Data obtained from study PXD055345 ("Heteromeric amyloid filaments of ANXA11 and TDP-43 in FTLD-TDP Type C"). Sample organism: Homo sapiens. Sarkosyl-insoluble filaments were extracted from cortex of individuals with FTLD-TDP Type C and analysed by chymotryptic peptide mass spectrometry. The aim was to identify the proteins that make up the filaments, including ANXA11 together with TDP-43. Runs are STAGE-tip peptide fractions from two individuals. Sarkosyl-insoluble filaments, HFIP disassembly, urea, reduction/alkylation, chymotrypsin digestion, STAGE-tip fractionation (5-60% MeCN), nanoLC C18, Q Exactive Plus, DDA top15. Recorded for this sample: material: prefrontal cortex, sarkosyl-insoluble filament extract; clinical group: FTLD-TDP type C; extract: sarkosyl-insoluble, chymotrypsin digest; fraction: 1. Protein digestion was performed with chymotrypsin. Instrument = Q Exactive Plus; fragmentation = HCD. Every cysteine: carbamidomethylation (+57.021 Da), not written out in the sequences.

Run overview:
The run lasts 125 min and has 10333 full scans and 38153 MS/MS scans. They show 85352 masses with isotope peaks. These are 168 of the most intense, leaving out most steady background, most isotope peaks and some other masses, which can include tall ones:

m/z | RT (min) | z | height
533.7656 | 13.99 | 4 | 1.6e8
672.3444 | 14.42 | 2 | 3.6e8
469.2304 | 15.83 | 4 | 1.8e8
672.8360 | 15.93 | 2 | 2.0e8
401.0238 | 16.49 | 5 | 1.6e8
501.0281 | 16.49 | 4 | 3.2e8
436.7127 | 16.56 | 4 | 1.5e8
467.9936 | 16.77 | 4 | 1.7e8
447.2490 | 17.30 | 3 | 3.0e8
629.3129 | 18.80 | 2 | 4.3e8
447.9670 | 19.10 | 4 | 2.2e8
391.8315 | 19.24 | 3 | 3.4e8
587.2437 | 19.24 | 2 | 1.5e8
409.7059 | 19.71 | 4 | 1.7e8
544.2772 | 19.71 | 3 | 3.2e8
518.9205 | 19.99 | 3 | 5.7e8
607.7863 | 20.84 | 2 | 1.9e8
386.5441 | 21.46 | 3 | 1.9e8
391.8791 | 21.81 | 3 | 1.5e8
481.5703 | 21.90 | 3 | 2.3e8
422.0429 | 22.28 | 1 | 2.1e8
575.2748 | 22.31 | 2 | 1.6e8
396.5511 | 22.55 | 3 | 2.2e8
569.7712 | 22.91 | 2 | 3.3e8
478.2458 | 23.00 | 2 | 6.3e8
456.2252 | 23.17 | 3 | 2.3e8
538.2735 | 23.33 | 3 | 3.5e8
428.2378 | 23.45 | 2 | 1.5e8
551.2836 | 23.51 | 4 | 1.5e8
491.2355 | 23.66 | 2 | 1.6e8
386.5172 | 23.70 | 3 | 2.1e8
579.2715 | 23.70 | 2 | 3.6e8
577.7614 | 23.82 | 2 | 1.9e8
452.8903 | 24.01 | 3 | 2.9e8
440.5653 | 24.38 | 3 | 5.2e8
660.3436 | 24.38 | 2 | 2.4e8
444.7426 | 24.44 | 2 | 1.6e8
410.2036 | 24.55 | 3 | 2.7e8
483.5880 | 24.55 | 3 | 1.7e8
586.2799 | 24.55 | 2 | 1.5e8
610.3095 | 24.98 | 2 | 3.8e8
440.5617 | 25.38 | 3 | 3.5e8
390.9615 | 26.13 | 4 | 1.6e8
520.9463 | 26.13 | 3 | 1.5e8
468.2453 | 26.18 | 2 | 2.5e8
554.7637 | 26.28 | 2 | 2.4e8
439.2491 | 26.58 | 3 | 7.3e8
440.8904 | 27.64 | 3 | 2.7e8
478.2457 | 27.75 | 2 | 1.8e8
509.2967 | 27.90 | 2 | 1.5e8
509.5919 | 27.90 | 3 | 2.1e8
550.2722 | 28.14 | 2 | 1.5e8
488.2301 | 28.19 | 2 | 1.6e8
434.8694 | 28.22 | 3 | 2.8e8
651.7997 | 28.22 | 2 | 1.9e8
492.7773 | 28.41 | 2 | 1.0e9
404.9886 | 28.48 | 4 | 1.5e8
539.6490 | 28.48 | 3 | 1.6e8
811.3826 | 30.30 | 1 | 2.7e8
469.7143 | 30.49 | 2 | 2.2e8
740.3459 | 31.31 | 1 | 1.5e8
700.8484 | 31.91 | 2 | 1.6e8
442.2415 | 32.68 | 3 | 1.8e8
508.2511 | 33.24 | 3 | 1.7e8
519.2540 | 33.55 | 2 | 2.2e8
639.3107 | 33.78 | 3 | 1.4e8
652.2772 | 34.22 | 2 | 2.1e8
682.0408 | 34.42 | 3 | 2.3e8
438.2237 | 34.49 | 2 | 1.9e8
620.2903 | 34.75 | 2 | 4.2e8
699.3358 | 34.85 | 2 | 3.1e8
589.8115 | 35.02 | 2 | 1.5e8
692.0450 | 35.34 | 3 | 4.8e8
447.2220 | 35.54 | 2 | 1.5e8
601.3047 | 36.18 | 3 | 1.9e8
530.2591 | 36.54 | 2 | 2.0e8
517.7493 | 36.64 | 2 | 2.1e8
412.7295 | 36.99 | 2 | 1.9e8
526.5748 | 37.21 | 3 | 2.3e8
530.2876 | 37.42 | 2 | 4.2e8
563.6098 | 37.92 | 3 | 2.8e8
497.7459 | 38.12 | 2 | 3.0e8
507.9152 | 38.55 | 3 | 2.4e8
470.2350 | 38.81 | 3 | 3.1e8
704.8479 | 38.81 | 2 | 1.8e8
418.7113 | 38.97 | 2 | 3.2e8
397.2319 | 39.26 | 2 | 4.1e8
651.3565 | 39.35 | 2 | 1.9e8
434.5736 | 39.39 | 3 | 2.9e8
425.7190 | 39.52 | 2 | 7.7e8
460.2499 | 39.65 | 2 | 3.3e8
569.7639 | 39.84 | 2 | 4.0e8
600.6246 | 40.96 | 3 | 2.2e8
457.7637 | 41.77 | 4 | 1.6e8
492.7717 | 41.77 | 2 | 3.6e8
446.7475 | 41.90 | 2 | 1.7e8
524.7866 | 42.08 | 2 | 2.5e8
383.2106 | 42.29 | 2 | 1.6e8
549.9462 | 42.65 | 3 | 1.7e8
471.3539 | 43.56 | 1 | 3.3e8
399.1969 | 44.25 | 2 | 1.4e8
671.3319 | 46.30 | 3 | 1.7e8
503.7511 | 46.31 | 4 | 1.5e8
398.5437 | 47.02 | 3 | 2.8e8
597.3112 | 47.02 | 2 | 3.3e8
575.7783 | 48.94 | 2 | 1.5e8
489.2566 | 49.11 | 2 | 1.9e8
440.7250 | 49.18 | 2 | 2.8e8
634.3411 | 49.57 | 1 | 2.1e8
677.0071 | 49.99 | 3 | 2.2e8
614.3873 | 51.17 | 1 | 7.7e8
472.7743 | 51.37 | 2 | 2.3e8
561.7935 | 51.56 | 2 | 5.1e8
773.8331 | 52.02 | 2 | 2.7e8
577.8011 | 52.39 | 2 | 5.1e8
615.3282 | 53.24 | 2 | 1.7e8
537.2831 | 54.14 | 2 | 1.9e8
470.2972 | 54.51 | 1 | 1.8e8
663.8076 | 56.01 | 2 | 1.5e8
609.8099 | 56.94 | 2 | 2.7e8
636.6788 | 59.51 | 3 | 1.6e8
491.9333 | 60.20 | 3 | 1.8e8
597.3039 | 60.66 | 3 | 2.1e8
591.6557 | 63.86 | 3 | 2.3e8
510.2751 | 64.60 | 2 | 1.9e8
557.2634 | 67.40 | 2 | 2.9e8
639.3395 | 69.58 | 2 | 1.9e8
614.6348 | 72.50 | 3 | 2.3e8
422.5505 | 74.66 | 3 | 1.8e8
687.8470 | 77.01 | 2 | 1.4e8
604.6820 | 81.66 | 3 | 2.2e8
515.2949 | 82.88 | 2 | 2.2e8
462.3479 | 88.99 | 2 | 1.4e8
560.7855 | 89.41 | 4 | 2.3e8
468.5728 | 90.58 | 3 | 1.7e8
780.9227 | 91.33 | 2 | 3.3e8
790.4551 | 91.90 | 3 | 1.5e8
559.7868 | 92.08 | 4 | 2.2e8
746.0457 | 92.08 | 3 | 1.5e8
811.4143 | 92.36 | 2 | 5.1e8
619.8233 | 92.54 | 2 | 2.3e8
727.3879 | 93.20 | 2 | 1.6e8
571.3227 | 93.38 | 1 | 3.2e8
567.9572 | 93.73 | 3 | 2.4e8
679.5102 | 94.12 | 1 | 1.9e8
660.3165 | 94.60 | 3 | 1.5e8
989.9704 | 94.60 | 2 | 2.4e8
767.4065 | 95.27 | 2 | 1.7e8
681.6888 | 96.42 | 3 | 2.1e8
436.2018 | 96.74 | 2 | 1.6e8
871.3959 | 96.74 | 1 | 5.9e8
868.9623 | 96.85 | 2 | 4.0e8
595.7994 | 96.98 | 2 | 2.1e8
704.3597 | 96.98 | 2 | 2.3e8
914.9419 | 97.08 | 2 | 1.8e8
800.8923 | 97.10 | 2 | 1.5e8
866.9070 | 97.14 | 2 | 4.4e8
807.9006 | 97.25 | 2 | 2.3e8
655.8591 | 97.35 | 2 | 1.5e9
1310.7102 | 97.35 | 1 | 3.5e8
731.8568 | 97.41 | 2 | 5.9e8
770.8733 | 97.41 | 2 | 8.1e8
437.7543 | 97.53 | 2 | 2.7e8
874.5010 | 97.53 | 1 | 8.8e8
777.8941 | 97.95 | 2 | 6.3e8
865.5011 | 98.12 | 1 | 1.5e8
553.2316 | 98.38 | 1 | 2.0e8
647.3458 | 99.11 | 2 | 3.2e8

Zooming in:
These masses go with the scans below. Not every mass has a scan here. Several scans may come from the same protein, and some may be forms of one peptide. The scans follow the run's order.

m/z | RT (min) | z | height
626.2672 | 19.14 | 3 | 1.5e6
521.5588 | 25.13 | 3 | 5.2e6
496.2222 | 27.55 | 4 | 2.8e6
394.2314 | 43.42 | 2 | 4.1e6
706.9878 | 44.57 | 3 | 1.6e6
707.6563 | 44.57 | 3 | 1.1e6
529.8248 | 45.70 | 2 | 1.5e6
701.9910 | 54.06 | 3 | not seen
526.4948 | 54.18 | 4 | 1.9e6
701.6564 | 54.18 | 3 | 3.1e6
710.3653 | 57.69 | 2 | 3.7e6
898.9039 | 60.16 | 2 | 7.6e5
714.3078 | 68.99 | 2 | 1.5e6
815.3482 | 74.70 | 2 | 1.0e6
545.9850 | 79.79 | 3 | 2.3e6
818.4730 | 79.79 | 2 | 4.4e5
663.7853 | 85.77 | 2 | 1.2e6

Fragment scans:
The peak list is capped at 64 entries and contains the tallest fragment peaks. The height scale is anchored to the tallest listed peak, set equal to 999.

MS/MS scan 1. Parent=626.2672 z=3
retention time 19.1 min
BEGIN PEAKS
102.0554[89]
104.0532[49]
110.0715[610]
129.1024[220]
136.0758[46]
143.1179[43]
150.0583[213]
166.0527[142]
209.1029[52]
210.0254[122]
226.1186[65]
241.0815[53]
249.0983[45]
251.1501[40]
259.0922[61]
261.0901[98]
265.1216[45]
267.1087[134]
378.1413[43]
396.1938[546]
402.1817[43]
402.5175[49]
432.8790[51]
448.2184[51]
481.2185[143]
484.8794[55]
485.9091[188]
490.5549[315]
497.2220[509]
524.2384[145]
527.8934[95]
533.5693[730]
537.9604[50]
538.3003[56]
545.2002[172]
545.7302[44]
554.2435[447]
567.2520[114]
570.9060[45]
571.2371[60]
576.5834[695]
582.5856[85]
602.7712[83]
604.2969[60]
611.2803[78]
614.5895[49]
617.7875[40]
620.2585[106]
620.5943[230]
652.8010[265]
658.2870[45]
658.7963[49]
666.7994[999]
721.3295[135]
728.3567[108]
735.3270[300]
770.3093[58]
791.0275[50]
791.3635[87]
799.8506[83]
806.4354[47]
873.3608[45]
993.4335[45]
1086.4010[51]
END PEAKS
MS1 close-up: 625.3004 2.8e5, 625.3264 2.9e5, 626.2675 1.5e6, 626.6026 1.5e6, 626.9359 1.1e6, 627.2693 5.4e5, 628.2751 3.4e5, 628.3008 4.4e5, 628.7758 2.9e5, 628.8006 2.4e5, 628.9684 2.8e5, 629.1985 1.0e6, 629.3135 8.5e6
Peak annotations:
* 150.0583 = y1+
* 545.2002 = y4+
* 770.3093 = y6+
* 1086.4010 = y9+
* 396.1938 = b6++
* 993.4335 = b8+
* 497.2220 = b8++
* 554.2435 = b9++
* 602.7712 = b10++
* 666.7994 = b11++
* 735.3270 = b12++
* 799.8506 = b13++
* 261.0901 = y2-H2O+
* 545.7302 = b9-NH3++
* 658.2870 = b11-NH3++
* 620.2585 = prec-H2O+++
* 620.5943 = prec-NH3+++
* 226.1186 = int(PQ)
* 241.0815 = int(EE-H2O)
* 249.0983 = int(HE-H2O)
* 259.0922 = int(EE)
* 267.1087 = int(HE)
* 102.0554 = Imm-E
* 104.0532 = Imm-M
* 110.0715 = Imm-H
* 136.0758 = Imm-Y
Ranking:
#1 RREAYDSDNPQHEEM - confident
From: ELMO domain-containing protein 1 (ELMOD1, Q8N336)

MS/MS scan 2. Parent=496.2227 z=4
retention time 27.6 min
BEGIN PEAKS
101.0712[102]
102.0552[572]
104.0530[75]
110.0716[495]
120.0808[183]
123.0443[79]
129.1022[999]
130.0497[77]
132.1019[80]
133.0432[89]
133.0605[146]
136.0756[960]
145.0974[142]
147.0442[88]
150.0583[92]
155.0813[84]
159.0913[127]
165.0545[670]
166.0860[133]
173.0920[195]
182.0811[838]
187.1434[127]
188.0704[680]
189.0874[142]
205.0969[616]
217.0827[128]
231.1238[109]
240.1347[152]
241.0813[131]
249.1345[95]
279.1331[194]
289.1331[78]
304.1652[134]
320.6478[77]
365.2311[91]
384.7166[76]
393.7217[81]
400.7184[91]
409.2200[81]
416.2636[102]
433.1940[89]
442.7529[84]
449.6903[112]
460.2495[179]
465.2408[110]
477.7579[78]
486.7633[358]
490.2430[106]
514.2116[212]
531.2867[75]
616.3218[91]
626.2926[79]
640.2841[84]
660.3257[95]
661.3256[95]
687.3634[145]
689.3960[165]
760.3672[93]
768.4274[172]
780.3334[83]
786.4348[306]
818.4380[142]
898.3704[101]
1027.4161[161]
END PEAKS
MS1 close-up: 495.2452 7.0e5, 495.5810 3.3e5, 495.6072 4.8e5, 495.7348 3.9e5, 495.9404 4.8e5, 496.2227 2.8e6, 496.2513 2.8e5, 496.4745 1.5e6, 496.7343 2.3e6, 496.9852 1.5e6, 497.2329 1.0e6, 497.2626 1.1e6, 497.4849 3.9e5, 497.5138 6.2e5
Peak annotations:
* 182.0811 = y1+
* 365.2311 = b3+
* 640.2841 = b5+
* 320.6478 = b5++
* 898.3704 = b7+
* 449.6903 = b7++
* 1027.4161 = b8+
* 514.2116 = b8++
* 249.1345 = b2-NH3+
* 433.1940 = int(GHHT)
* 102.0552 = Imm-E
* 110.0716 = Imm-H
* 133.0432 = Imm-C(cam)
* 136.0756 = Imm-Y
Ranking:
#1 KHVCDEEEVEGHHTIY - fairly confident
From: Electrogenic sodium bicarbonate cotransporter 1 (SLC4A4, Q9Y6R1)

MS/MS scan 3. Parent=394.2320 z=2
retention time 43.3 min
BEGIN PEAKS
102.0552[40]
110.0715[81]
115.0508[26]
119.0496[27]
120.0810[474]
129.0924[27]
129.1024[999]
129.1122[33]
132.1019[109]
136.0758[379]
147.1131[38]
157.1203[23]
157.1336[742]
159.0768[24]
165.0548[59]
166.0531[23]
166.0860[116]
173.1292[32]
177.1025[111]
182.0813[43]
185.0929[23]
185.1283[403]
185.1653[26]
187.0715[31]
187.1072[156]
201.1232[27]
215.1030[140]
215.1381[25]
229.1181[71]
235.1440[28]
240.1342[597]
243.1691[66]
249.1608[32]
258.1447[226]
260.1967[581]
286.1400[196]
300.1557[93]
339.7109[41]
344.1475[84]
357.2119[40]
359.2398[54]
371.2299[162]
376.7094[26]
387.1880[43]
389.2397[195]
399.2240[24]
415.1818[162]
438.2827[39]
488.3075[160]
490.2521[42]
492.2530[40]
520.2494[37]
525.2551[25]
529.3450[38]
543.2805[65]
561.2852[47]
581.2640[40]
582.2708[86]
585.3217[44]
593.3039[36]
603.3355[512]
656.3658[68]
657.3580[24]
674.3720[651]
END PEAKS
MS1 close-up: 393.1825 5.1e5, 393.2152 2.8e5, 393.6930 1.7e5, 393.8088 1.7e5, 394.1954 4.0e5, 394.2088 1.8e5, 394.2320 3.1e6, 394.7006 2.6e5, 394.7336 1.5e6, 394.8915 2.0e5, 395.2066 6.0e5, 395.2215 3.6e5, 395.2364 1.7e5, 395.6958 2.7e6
Peak annotations:
* 132.1019 = y1+
* 260.1967 = y2+
* 389.2397 = y3+
* 488.3075 = y4+
* 603.3355 = y5+
* 674.3720 = y6+
* 185.1283 = b2+
* 300.1557 = b3+
* 399.2240 = b4+
* 656.3658 = b6+
* 243.1691 = y2-NH3+
* 371.2299 = y3-H2O+
* 585.3217 = y5-H2O+
* 157.1336 = a2+
* 159.0768 = int(AD-CO)
* 187.0715 = int(AD)
* 187.1072 = int(DV-CO)
* 201.1232 = int(VE-CO)
* 215.1030 = int(DV)
* 229.1181 = int(VE)
* 240.1342 = int(EK-H2O)
* 258.1447 = int(EK)
* 286.1400 = int(ADV)
* 344.1475 = int(DVE)
* 357.2119 = int(VEK)
* 415.1818 = int(ADVE)
* 102.0552 = Imm-E
Ranking:
#1 IADVEKL - confident
From: ELMO domain-containing protein 1 (ELMOD1, Q8N336)

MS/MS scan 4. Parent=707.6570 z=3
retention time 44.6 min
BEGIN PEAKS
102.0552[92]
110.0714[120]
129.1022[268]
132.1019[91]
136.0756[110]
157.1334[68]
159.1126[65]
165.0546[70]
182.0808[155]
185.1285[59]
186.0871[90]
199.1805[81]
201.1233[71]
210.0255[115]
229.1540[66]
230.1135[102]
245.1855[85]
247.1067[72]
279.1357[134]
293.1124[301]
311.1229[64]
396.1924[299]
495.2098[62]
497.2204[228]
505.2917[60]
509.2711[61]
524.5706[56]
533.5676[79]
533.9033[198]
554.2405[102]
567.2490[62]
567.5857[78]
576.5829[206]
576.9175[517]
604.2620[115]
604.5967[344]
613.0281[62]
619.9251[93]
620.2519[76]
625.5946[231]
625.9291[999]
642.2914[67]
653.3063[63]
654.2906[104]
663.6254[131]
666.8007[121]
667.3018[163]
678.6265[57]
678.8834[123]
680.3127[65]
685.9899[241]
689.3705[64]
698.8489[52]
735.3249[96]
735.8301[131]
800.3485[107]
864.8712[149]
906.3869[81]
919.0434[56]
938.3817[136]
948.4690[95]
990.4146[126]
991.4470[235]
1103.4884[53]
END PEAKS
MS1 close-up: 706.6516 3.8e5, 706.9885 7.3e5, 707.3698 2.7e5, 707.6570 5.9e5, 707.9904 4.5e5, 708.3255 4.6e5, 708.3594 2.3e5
Peak annotations:
* 132.1019 = y1+
* 245.1855 = y2+
* 396.1924 = b6++
* 497.2204 = b8++
* 554.2405 = b9++
* 666.8007 = b11++
* 735.3249 = b12++
* 102.0552 = Imm-E
* 110.0714 = Imm-H
* 136.0756 = Imm-Y
* 667.3018 = b11++ isotope
* 735.8301 = b12++ isotope
Ranking:
#1 RREAYDSDNPQHEEM[Oxidation]LL isolated at M+2 - leaning
#2 RREAYDSDNPQ[Deamidated]HEEM[Oxidation]LL isolated at M+1 - doubtful
Either deamidation, or the instrument picked a heavier isotope.
From: ELMO domain-containing protein 1 (ELMOD1, Q8N336)

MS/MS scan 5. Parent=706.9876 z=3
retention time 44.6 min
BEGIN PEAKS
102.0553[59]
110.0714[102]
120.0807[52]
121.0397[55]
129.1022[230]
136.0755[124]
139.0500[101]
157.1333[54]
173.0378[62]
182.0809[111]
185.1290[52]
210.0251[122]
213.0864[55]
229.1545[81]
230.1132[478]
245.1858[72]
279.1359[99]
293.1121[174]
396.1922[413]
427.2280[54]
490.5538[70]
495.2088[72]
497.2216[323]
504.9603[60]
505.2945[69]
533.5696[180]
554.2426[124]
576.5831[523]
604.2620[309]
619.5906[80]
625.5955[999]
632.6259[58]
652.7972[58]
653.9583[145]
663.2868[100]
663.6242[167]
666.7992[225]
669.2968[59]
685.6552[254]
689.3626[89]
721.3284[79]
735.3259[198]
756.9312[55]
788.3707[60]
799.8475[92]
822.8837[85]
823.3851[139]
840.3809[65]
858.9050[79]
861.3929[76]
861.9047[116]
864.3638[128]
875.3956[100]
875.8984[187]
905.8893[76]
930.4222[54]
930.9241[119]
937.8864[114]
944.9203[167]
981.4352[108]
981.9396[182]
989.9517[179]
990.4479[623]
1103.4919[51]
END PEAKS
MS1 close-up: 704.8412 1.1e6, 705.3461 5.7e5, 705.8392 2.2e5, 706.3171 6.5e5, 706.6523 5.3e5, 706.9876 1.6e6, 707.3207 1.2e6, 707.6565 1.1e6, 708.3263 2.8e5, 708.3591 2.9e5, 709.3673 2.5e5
Compared with scan 1, this peptide measures about 242.16 Da heavier. The peaks in common include scan 1's b6++, b8++, b9++, b11++, b12++ and b13++.
Peak annotations:
* 245.1858 = y2+
* 396.1922 = b6++
* 497.2216 = b8++
* 554.2426 = b9++
* 666.7992 = b11++
* 735.3259 = b12++
* 799.8475 = b13++
* 864.3638 = b14++
* 937.8864 = b15++
* 685.6552 = prec-CH4SO+++
* 102.0553 = Imm-E
* 110.0714 = Imm-H
* 136.0755 = Imm-Y
Ranking:
#1 RREAYDSDNPQHEEM[Oxidation]LL - confident
From: ELMO domain-containing protein 1 (ELMOD1, Q8N336)

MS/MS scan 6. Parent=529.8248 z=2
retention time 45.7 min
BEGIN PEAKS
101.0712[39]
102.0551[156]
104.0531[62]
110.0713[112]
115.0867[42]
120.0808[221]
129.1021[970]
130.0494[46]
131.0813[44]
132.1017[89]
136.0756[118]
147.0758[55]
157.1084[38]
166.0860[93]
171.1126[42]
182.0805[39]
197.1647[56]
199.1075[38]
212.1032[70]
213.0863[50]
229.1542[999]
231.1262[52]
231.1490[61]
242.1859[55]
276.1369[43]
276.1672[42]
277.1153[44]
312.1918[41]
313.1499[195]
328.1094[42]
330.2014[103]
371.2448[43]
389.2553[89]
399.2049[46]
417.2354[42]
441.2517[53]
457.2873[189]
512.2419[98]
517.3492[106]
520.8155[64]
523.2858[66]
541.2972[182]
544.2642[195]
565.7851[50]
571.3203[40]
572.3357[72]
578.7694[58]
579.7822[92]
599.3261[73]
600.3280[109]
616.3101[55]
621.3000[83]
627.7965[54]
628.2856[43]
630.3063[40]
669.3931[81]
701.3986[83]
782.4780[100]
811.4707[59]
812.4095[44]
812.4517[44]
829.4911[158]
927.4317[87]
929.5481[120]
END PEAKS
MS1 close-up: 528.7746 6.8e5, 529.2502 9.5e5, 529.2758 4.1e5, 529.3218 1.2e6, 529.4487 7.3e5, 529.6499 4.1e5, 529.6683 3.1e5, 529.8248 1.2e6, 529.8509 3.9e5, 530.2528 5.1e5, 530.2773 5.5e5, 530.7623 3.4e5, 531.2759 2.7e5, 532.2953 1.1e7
Peak annotations:
* 132.1017 = y1+
* 229.1542 = y2+
* 330.2014 = y3+
* 541.2972 = y5+
* 669.3931 = y6+
* 782.4780 = y7+
* 929.5481 = y8+
* 276.1672 = b2+
* 389.2553 = b3+
* 517.3492 = b4+
* 829.4911 = b7+
* 312.1918 = y3-H2O+
* 523.2858 = y5-H2O+
* 371.2448 = b3-H2O+
* 313.1499 = int(PNT)
* 120.0808 = Imm-F
Ranking:
#1 KFLKPNTPL isolated at M+1 - confident
From: ELMO domain-containing protein 1 (ELMOD1, Q8N336)

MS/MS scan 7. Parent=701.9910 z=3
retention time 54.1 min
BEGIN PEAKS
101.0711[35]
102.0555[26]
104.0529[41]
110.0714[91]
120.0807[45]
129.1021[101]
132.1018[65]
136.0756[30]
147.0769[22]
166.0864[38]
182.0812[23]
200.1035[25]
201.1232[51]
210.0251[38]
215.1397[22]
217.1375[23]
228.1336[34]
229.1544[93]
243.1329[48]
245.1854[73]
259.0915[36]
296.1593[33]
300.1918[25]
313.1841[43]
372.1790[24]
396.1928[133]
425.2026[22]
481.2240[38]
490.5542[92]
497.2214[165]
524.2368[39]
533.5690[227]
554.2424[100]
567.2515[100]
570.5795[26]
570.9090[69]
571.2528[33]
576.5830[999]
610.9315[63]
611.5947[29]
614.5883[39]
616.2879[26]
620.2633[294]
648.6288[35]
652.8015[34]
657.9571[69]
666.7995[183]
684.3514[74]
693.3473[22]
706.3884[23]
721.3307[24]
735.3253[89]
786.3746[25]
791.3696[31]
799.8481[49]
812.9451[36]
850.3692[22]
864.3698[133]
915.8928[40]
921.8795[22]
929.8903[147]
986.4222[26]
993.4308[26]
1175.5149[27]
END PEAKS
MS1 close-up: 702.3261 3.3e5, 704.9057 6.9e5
Peak annotations:
* 132.1018 = y1+
* 245.1854 = y2+
* 791.3696 = b6+
* 396.1928 = b6++
* 993.4308 = b8+
* 497.2214 = b8++
* 554.2424 = b9++
* 666.7995 = b11++
* 735.3253 = b12++
* 799.8481 = b13++
* 864.3698 = b14++
* 929.8903 = b15++
* 986.4222 = b16++
* 101.0711 = Imm-Q
* 102.0555 = Imm-E
* 104.0529 = Imm-M
* 110.0714 = Imm-H
* 136.0756 = Imm-Y
Ranking:
#1 RREAYDSDNPQHEEMLL isolated at M+1 - confident
From: ELMO domain-containing protein 1 (ELMOD1, Q8N336)

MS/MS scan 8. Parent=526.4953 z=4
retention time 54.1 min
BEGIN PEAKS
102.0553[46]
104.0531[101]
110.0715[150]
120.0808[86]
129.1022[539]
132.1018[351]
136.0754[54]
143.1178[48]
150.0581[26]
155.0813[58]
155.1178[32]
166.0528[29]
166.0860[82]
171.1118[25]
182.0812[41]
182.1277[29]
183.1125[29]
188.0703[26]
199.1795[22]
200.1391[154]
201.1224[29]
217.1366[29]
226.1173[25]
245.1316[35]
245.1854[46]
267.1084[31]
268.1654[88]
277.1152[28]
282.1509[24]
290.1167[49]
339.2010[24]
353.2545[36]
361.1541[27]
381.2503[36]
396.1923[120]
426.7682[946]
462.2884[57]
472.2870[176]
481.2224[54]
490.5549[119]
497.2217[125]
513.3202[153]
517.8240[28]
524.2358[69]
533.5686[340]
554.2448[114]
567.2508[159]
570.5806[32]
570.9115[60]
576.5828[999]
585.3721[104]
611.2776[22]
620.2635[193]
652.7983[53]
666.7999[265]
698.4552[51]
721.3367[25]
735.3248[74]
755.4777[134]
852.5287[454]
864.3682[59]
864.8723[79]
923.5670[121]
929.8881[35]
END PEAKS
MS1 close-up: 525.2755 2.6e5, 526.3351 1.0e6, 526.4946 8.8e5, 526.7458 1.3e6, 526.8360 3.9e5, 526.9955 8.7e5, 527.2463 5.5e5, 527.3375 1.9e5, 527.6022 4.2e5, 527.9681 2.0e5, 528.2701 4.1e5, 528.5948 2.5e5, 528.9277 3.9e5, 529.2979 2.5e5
Compared with scan 5, the neutral mass is about 15.99 Da lighter. The peaks in common include that scan's b6++, b8++, b9++, b11++, b12++, b14++ and y2+. Moved by the same mass, divided by the ion's charge: scan 5's b15++ to 929.8881.
Peak annotations:
* 132.1018 = y1+
* 245.1854 = y2+
* 396.1923 = b6++
* 497.2217 = b8++
* 554.2448 = b9++
* 666.7999 = b11++
* 735.3248 = b12++
* 490.5549 = b12+++
* 533.5686 = b13+++
* 864.3682 = b14++
* 576.5828 = b14+++
* 929.8881 = b15++
* 620.2635 = b15+++
* 217.1366 = int(ML-CO)
* 226.1173 = int(PQ)
* 245.1316 = int(ML)
* 267.1084 = int(HE)
* 102.0553 = Imm-E
* 104.0531 = Imm-M
* 110.0715 = Imm-H
* 136.0754 = Imm-Y
* 864.8723 = b14++ isotope
Ranking:
#1 RREAYDSDNPQHEEMLL - confident
From: ELMO domain-containing protein 1 (ELMOD1, Q8N336)

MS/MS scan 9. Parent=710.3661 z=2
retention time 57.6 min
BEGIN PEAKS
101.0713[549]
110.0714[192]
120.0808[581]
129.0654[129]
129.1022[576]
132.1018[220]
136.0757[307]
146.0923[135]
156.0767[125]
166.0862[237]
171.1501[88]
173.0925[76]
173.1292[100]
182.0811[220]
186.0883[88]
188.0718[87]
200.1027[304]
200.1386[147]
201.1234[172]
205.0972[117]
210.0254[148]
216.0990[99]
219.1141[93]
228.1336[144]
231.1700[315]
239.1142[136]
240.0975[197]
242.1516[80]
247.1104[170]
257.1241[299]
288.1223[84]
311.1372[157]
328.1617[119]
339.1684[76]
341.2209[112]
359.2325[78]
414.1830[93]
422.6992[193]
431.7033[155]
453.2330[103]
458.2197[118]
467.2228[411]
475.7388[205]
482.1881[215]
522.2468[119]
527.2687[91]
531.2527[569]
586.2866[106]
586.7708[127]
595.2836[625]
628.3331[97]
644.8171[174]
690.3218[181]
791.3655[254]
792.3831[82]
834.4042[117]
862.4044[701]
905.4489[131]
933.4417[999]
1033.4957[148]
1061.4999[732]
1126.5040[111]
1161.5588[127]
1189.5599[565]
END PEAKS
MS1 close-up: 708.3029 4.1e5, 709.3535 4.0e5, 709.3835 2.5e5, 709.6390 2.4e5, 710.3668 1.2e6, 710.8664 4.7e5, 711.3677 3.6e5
Peak annotations:
* 132.1018 = y1+
* 231.1700 = y2+
* 359.2325 = y3+
* 219.1141 = b2+
* 690.3218 = b6+
* 791.3655 = b7+
* 862.4044 = b8+
* 431.7033 = b8++
* 933.4417 = b9+
* 467.2228 = b9++
* 1061.4999 = b10+
* 531.2527 = b10++
* 1189.5599 = b11+
* 595.2836 = b11++
* 644.8171 = b12++
* 341.2209 = y3-H2O+
* 422.6992 = b8-H2O++
* 458.2197 = b9-H2O++
* 522.2468 = b10-H2O++
* 586.7708 = b11-NH3++
* 834.4042 = a8+
* 905.4489 = a9+
* 1161.5588 = a11+
* 173.0925 = int(AT)
* 200.1027 = int(AQ)
* 200.1386 = int(QV-CO)
* 228.1336 = int(QV)
* 257.1241 = int(QQ)
* 328.1617 = int(AQQ)
* 101.0713 = Imm-Q
* 120.0808 = Imm-F
Ranking:
#1 FAERDATAAQQVL - confident
From: ELMO domain-containing protein 1 (ELMOD1, Q8N336)

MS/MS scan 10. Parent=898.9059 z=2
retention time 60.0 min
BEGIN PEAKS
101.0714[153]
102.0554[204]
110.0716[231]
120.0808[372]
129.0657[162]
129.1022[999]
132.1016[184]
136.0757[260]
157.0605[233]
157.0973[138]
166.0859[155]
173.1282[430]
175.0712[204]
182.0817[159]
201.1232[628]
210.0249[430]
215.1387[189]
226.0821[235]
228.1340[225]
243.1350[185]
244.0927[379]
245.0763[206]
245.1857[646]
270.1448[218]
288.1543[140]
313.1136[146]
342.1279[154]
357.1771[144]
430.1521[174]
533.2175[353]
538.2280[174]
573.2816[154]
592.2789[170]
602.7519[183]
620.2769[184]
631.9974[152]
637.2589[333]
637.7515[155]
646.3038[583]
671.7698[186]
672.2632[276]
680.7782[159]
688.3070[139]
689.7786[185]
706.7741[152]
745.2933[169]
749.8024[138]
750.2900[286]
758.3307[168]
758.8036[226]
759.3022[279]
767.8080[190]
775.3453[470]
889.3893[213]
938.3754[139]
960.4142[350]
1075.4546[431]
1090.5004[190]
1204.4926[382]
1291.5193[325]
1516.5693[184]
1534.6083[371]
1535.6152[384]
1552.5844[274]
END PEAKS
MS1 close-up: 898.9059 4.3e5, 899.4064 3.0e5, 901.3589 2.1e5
Peak annotations:
* 132.1016 = y1+
* 245.1857 = y2+
* 533.2175 = b5+
* 646.3038 = b6+
* 775.3453 = b7+
* 889.3893 = b8+
* 960.4142 = b9+
* 1075.4546 = b10+
* 538.2280 = b10++
* 1204.4926 = b11+
* 602.7519 = b11++
* 1291.5193 = b12+
* 689.7786 = b13++
* 637.2589 = b12-H2O++
* 637.7515 = b12-NH3++
* 680.7782 = b13-H2O++
* 1534.6083 = b15-H2O+
* 1535.6152 = b15-NH3+
* 767.8080 = b15-H2O++
* 175.0712 = a2+
* 270.1448 = int(SSI-H2O)
* 288.1543 = int(SSI)
* 357.1771 = int(IEN)
* 102.0554 = Imm-E
Ranking:
#1 SDKSDIENADESSSSIL - confident
From: Electrogenic sodium bicarbonate cotransporter 1 (SLC4A4, Q9Y6R1)

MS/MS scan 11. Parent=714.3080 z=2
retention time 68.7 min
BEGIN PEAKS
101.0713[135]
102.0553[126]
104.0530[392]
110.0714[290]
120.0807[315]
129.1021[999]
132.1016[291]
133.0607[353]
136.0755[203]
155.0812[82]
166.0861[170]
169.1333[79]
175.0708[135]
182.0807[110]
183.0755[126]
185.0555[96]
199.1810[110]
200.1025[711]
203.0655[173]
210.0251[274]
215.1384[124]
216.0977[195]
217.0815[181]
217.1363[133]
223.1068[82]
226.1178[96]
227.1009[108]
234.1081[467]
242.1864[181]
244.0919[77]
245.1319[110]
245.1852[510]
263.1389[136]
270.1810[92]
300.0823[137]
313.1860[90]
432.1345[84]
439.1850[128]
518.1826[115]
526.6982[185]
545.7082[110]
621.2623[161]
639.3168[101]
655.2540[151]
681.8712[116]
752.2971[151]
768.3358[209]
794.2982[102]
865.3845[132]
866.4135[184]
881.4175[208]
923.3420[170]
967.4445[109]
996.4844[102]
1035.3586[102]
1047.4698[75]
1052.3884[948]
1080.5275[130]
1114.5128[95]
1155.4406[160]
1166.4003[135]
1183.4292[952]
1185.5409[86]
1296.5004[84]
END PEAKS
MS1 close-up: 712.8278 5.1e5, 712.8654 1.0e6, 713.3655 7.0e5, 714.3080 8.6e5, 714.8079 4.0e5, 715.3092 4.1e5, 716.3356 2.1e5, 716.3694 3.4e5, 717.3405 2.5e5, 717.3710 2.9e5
Compared with scan 8, this peptide measures about 675.35 Da lighter. Shared peaks include scan 8's y1+ and y2+. Moved by the same mass, divided by the ion's charge: scan 8's b14++ to 526.6982 (b9++ here).
Peak annotations:
* 132.1016 = y1+
* 245.1852 = y2+
* 996.4844 = y8+
* 203.0655 = b2+
* 432.1345 = b4+
* 794.2982 = b7+
* 923.3420 = b8+
* 1052.3884 = b9+
* 526.6982 = b9++
* 1183.4292 = b10+
* 881.4175 = y7-H2O+
* 185.0555 = b2-H2O+
* 300.0823 = b3-H2O+
* 1035.3586 = b9-NH3+
* 518.1826 = b9-NH3++
* 1166.4003 = b10-NH3+
* 175.0708 = a2+
* 1155.4406 = a10+
* 621.2623 = int(PQHEE)
* 752.2971 = int(PQHEEM)
* 101.0713 = Imm-Q
* 102.0553 = Imm-E
* 104.0530 = Imm-M
* 110.0714 = Imm-H
Ranking:
#1 DSDNPQHEEMLL - confident
From: ELMO domain-containing protein 1 (ELMOD1, Q8N336)

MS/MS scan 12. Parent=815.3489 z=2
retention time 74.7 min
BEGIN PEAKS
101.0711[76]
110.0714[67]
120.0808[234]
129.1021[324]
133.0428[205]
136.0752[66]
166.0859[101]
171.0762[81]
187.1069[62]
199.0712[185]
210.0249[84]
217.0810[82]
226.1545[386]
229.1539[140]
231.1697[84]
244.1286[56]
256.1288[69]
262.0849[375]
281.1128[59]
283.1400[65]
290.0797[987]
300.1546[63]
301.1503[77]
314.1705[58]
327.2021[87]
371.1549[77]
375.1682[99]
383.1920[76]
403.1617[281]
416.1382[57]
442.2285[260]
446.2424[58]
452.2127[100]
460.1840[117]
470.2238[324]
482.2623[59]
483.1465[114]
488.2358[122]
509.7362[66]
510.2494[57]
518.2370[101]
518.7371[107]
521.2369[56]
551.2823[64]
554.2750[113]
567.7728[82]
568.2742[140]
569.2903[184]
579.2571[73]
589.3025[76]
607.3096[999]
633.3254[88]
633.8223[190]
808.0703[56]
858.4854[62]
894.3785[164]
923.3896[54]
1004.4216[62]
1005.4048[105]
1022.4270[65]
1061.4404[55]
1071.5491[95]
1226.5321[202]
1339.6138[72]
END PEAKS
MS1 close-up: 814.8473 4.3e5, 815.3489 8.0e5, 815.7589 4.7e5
Peak annotations:
* 166.0859 = y1+
* 281.1128 = y2+
* 510.2494 = y4+
* 607.3096 = y5+
* 894.3785 = y8+
* 1022.4270 = y9+
* 1226.5321 = y11+
* 1339.6138 = y12+
* 290.0797 = b2+
* 403.1617 = b3+
* 460.1840 = b4+
* 589.3025 = y5-H2O+
* 1004.4216 = y9-H2O+
* 1005.4048 = y9-NH3+
* 133.0428 = a1+
* 262.0849 = a2+
* 375.1682 = a3+
* 199.0712 = int(TD-H2O)
* 217.0810 = int(TD)
* 226.1545 = int(PK)
* 300.1546 = int(EIG)
* 327.2021 = int(PKT)
* 416.1382 = int(QGDD)
* 442.2285 = int(DPKT)
* 101.0711 = Imm-Q
* 120.0808 = Imm-F
Ranking:
#1 CEIGFQGDDPKTDF isolated at M+1 - confident
From: ELMO domain-containing protein 1 (ELMOD1, Q8N336)

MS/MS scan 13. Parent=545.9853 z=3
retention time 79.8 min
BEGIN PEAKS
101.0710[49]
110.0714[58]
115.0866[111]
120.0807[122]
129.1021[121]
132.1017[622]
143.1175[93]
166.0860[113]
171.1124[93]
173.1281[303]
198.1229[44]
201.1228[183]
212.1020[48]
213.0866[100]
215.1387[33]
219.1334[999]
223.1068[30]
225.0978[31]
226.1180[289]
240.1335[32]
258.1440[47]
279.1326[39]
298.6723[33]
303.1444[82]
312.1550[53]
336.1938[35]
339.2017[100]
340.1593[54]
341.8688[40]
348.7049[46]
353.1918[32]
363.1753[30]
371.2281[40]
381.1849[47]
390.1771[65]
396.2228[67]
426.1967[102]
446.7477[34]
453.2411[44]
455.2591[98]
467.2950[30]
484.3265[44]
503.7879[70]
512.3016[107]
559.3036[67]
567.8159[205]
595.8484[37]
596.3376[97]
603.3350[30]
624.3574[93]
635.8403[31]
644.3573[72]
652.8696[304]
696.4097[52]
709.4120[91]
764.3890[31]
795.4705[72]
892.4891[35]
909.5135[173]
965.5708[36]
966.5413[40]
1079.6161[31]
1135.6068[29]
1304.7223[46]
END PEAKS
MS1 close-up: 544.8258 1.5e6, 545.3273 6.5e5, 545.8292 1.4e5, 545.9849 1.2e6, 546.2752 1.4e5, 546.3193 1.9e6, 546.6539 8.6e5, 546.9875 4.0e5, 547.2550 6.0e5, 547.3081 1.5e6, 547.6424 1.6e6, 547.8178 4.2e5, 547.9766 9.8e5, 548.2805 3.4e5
Peak annotations:
* 132.1017 = y1+
* 219.1334 = y2+
* 129.1021 = b2++
* 484.3265 = b4+
* 348.7049 = b6++
* 795.4705 = b7+
* 909.5135 = b8+
* 455.2591 = b8++
* 503.7879 = b9++
* 567.8159 = b10++
* 624.3574 = b11++
* 1304.7223 = b12+
* 652.8696 = b12++
* 709.4120 = b13++
* 201.1228 = y2-H2O+
* 371.2281 = y4-H2O+
* 1135.6068 = y11-NH3+
* 467.2950 = b4-NH3+
* 892.4891 = b8-NH3+
* 446.7477 = b8-NH3++
* 559.3036 = b10-NH3++
* 644.3573 = b12-NH3++
* 143.1175 = int(LG-CO)
* 171.1124 = int(LG)
* 198.1229 = int(PQ-CO)
* 212.1020 = int(NP)
* 213.0866 = int(PD)
* 226.1180 = int(PQ)
* 240.1335 = int(GIS-H2O)
* 258.1440 = int(GIS)
* 312.1550 = int(PDV)
* 339.2017 = int(PQL)
* 340.1593 = int(NPQ)
* 396.2228 = int(PQLG)
* 426.1967 = int(NPDV)
* 453.2411 = int(NPQL)
* 596.3376 = int(PQLGIS)
* 101.0710 = Imm-Q
Ranking:
#1 KKINPDVNPQLGISL - confident
From: ELMO domain-containing protein 1 (ELMOD1, Q8N336)

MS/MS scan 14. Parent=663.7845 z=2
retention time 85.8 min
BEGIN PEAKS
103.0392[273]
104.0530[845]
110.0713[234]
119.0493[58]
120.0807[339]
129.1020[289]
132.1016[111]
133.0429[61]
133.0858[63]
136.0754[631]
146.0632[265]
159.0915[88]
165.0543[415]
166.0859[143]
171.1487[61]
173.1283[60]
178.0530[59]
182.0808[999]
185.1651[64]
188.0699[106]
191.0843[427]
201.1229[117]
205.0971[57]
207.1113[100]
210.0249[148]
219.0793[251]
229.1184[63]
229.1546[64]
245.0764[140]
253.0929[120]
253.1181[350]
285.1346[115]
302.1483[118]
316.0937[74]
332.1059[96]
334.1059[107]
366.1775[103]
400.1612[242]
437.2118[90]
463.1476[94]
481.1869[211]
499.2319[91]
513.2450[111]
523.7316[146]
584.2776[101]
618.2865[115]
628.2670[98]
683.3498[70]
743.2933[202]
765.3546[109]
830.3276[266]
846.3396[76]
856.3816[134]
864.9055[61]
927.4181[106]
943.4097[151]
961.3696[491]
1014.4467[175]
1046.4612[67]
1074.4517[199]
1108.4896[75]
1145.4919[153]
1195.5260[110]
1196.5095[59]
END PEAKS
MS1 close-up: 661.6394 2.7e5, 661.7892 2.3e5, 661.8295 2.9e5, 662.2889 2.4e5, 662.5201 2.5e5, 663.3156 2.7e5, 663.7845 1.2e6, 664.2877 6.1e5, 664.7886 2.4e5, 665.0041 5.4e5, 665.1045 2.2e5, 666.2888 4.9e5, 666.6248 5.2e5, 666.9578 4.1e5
Peak annotations:
* 182.0808 = y1+
* 253.1181 = y2+
* 618.2865 = y5+
* 765.3546 = y6+
* 1108.4896 = y9+
* 1195.5260 = y10+
* 219.0793 = b2+
* 334.1059 = b3+
* 463.1476 = b4+
* 846.3396 = b7+
* 961.3696 = b8+
* 481.1869 = b8++
* 1074.4517 = b9+
* 1145.4919 = b10+
* 316.0937 = b3-H2O+
* 191.0843 = a2+
* 1046.4612 = a9+
* 201.1229 = int(EV-CO)
* 229.1184 = int(EV)
* 245.0764 = int(DE)
* 253.0929 = int(HD)
* 285.1346 = int(FH)
* 332.1059 = int(SDE)
* 366.1775 = int(HDI)
* 400.1612 = int(FHD)
* 437.2118 = int(HDIA)
* 499.2319 = int(VFHD)
* 513.2450 = int(EVFH)
* 104.0530 = Imm-M
* 110.0713 = Imm-H
* 120.0807 = Imm-F
* 136.0754 = Imm-Y
Ranking:
#1 MSDEVFHDIAY - confident
From: Electrogenic sodium bicarbonate cotransporter 1 (SLC4A4, Q9Y6R1)

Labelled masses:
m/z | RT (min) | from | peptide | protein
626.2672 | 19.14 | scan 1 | RREAYDSDNPQHEEM | ELMOD1
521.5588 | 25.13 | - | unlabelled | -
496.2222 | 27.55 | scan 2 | KHVCDEEEVEGHHTIY | SLC4A4
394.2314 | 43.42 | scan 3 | IADVEKL | ELMOD1
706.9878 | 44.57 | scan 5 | RREAYDSDNPQHEEM[Oxidation]LL | ELMOD1
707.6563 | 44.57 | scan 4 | RREAYDSDNPQHEEM[Oxidation]LL isolated at M+2 (uncertain) | ELMOD1
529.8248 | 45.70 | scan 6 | KFLKPNTPL isolated at M+1 | ELMOD1
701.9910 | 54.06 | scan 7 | RREAYDSDNPQHEEMLL isolated at M+1 | ELMOD1
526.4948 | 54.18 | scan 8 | RREAYDSDNPQHEEMLL | ELMOD1
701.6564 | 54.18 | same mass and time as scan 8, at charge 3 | RREAYDSDNPQHEEMLL | ELMOD1
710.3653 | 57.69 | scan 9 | FAERDATAAQQVL | ELMOD1
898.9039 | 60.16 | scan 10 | SDKSDIENADESSSSIL | SLC4A4
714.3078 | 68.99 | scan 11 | DSDNPQHEEMLL | ELMOD1
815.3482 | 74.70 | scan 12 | CEIGFQGDDPKTDF isolated at M+1 | ELMOD1
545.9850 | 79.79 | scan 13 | KKINPDVNPQLGISL | ELMOD1
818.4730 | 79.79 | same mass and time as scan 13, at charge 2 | KKINPDVNPQLGISL | ELMOD1
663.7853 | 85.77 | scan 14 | MSDEVFHDIAY | SLC4A4

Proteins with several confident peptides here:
- Scans 1, 3, 4, 5, 6, 7, 8, 9, 11, 12 and 13: 8 peptides of ELMO domain-containing protein 1 (ELMOD1, Q8N336). These scans cover residues 88-102, 116-139, 143-151, 160-173 and 187-199 of its 334 residues.
- Scans 2, 10 and 14: 3 peptides of Electrogenic sodium bicarbonate cotransporter 1 (SLC4A4, Q9Y6R1). These scans cover residues 15-30, 65-81 and 348-358 of its 1079 residues.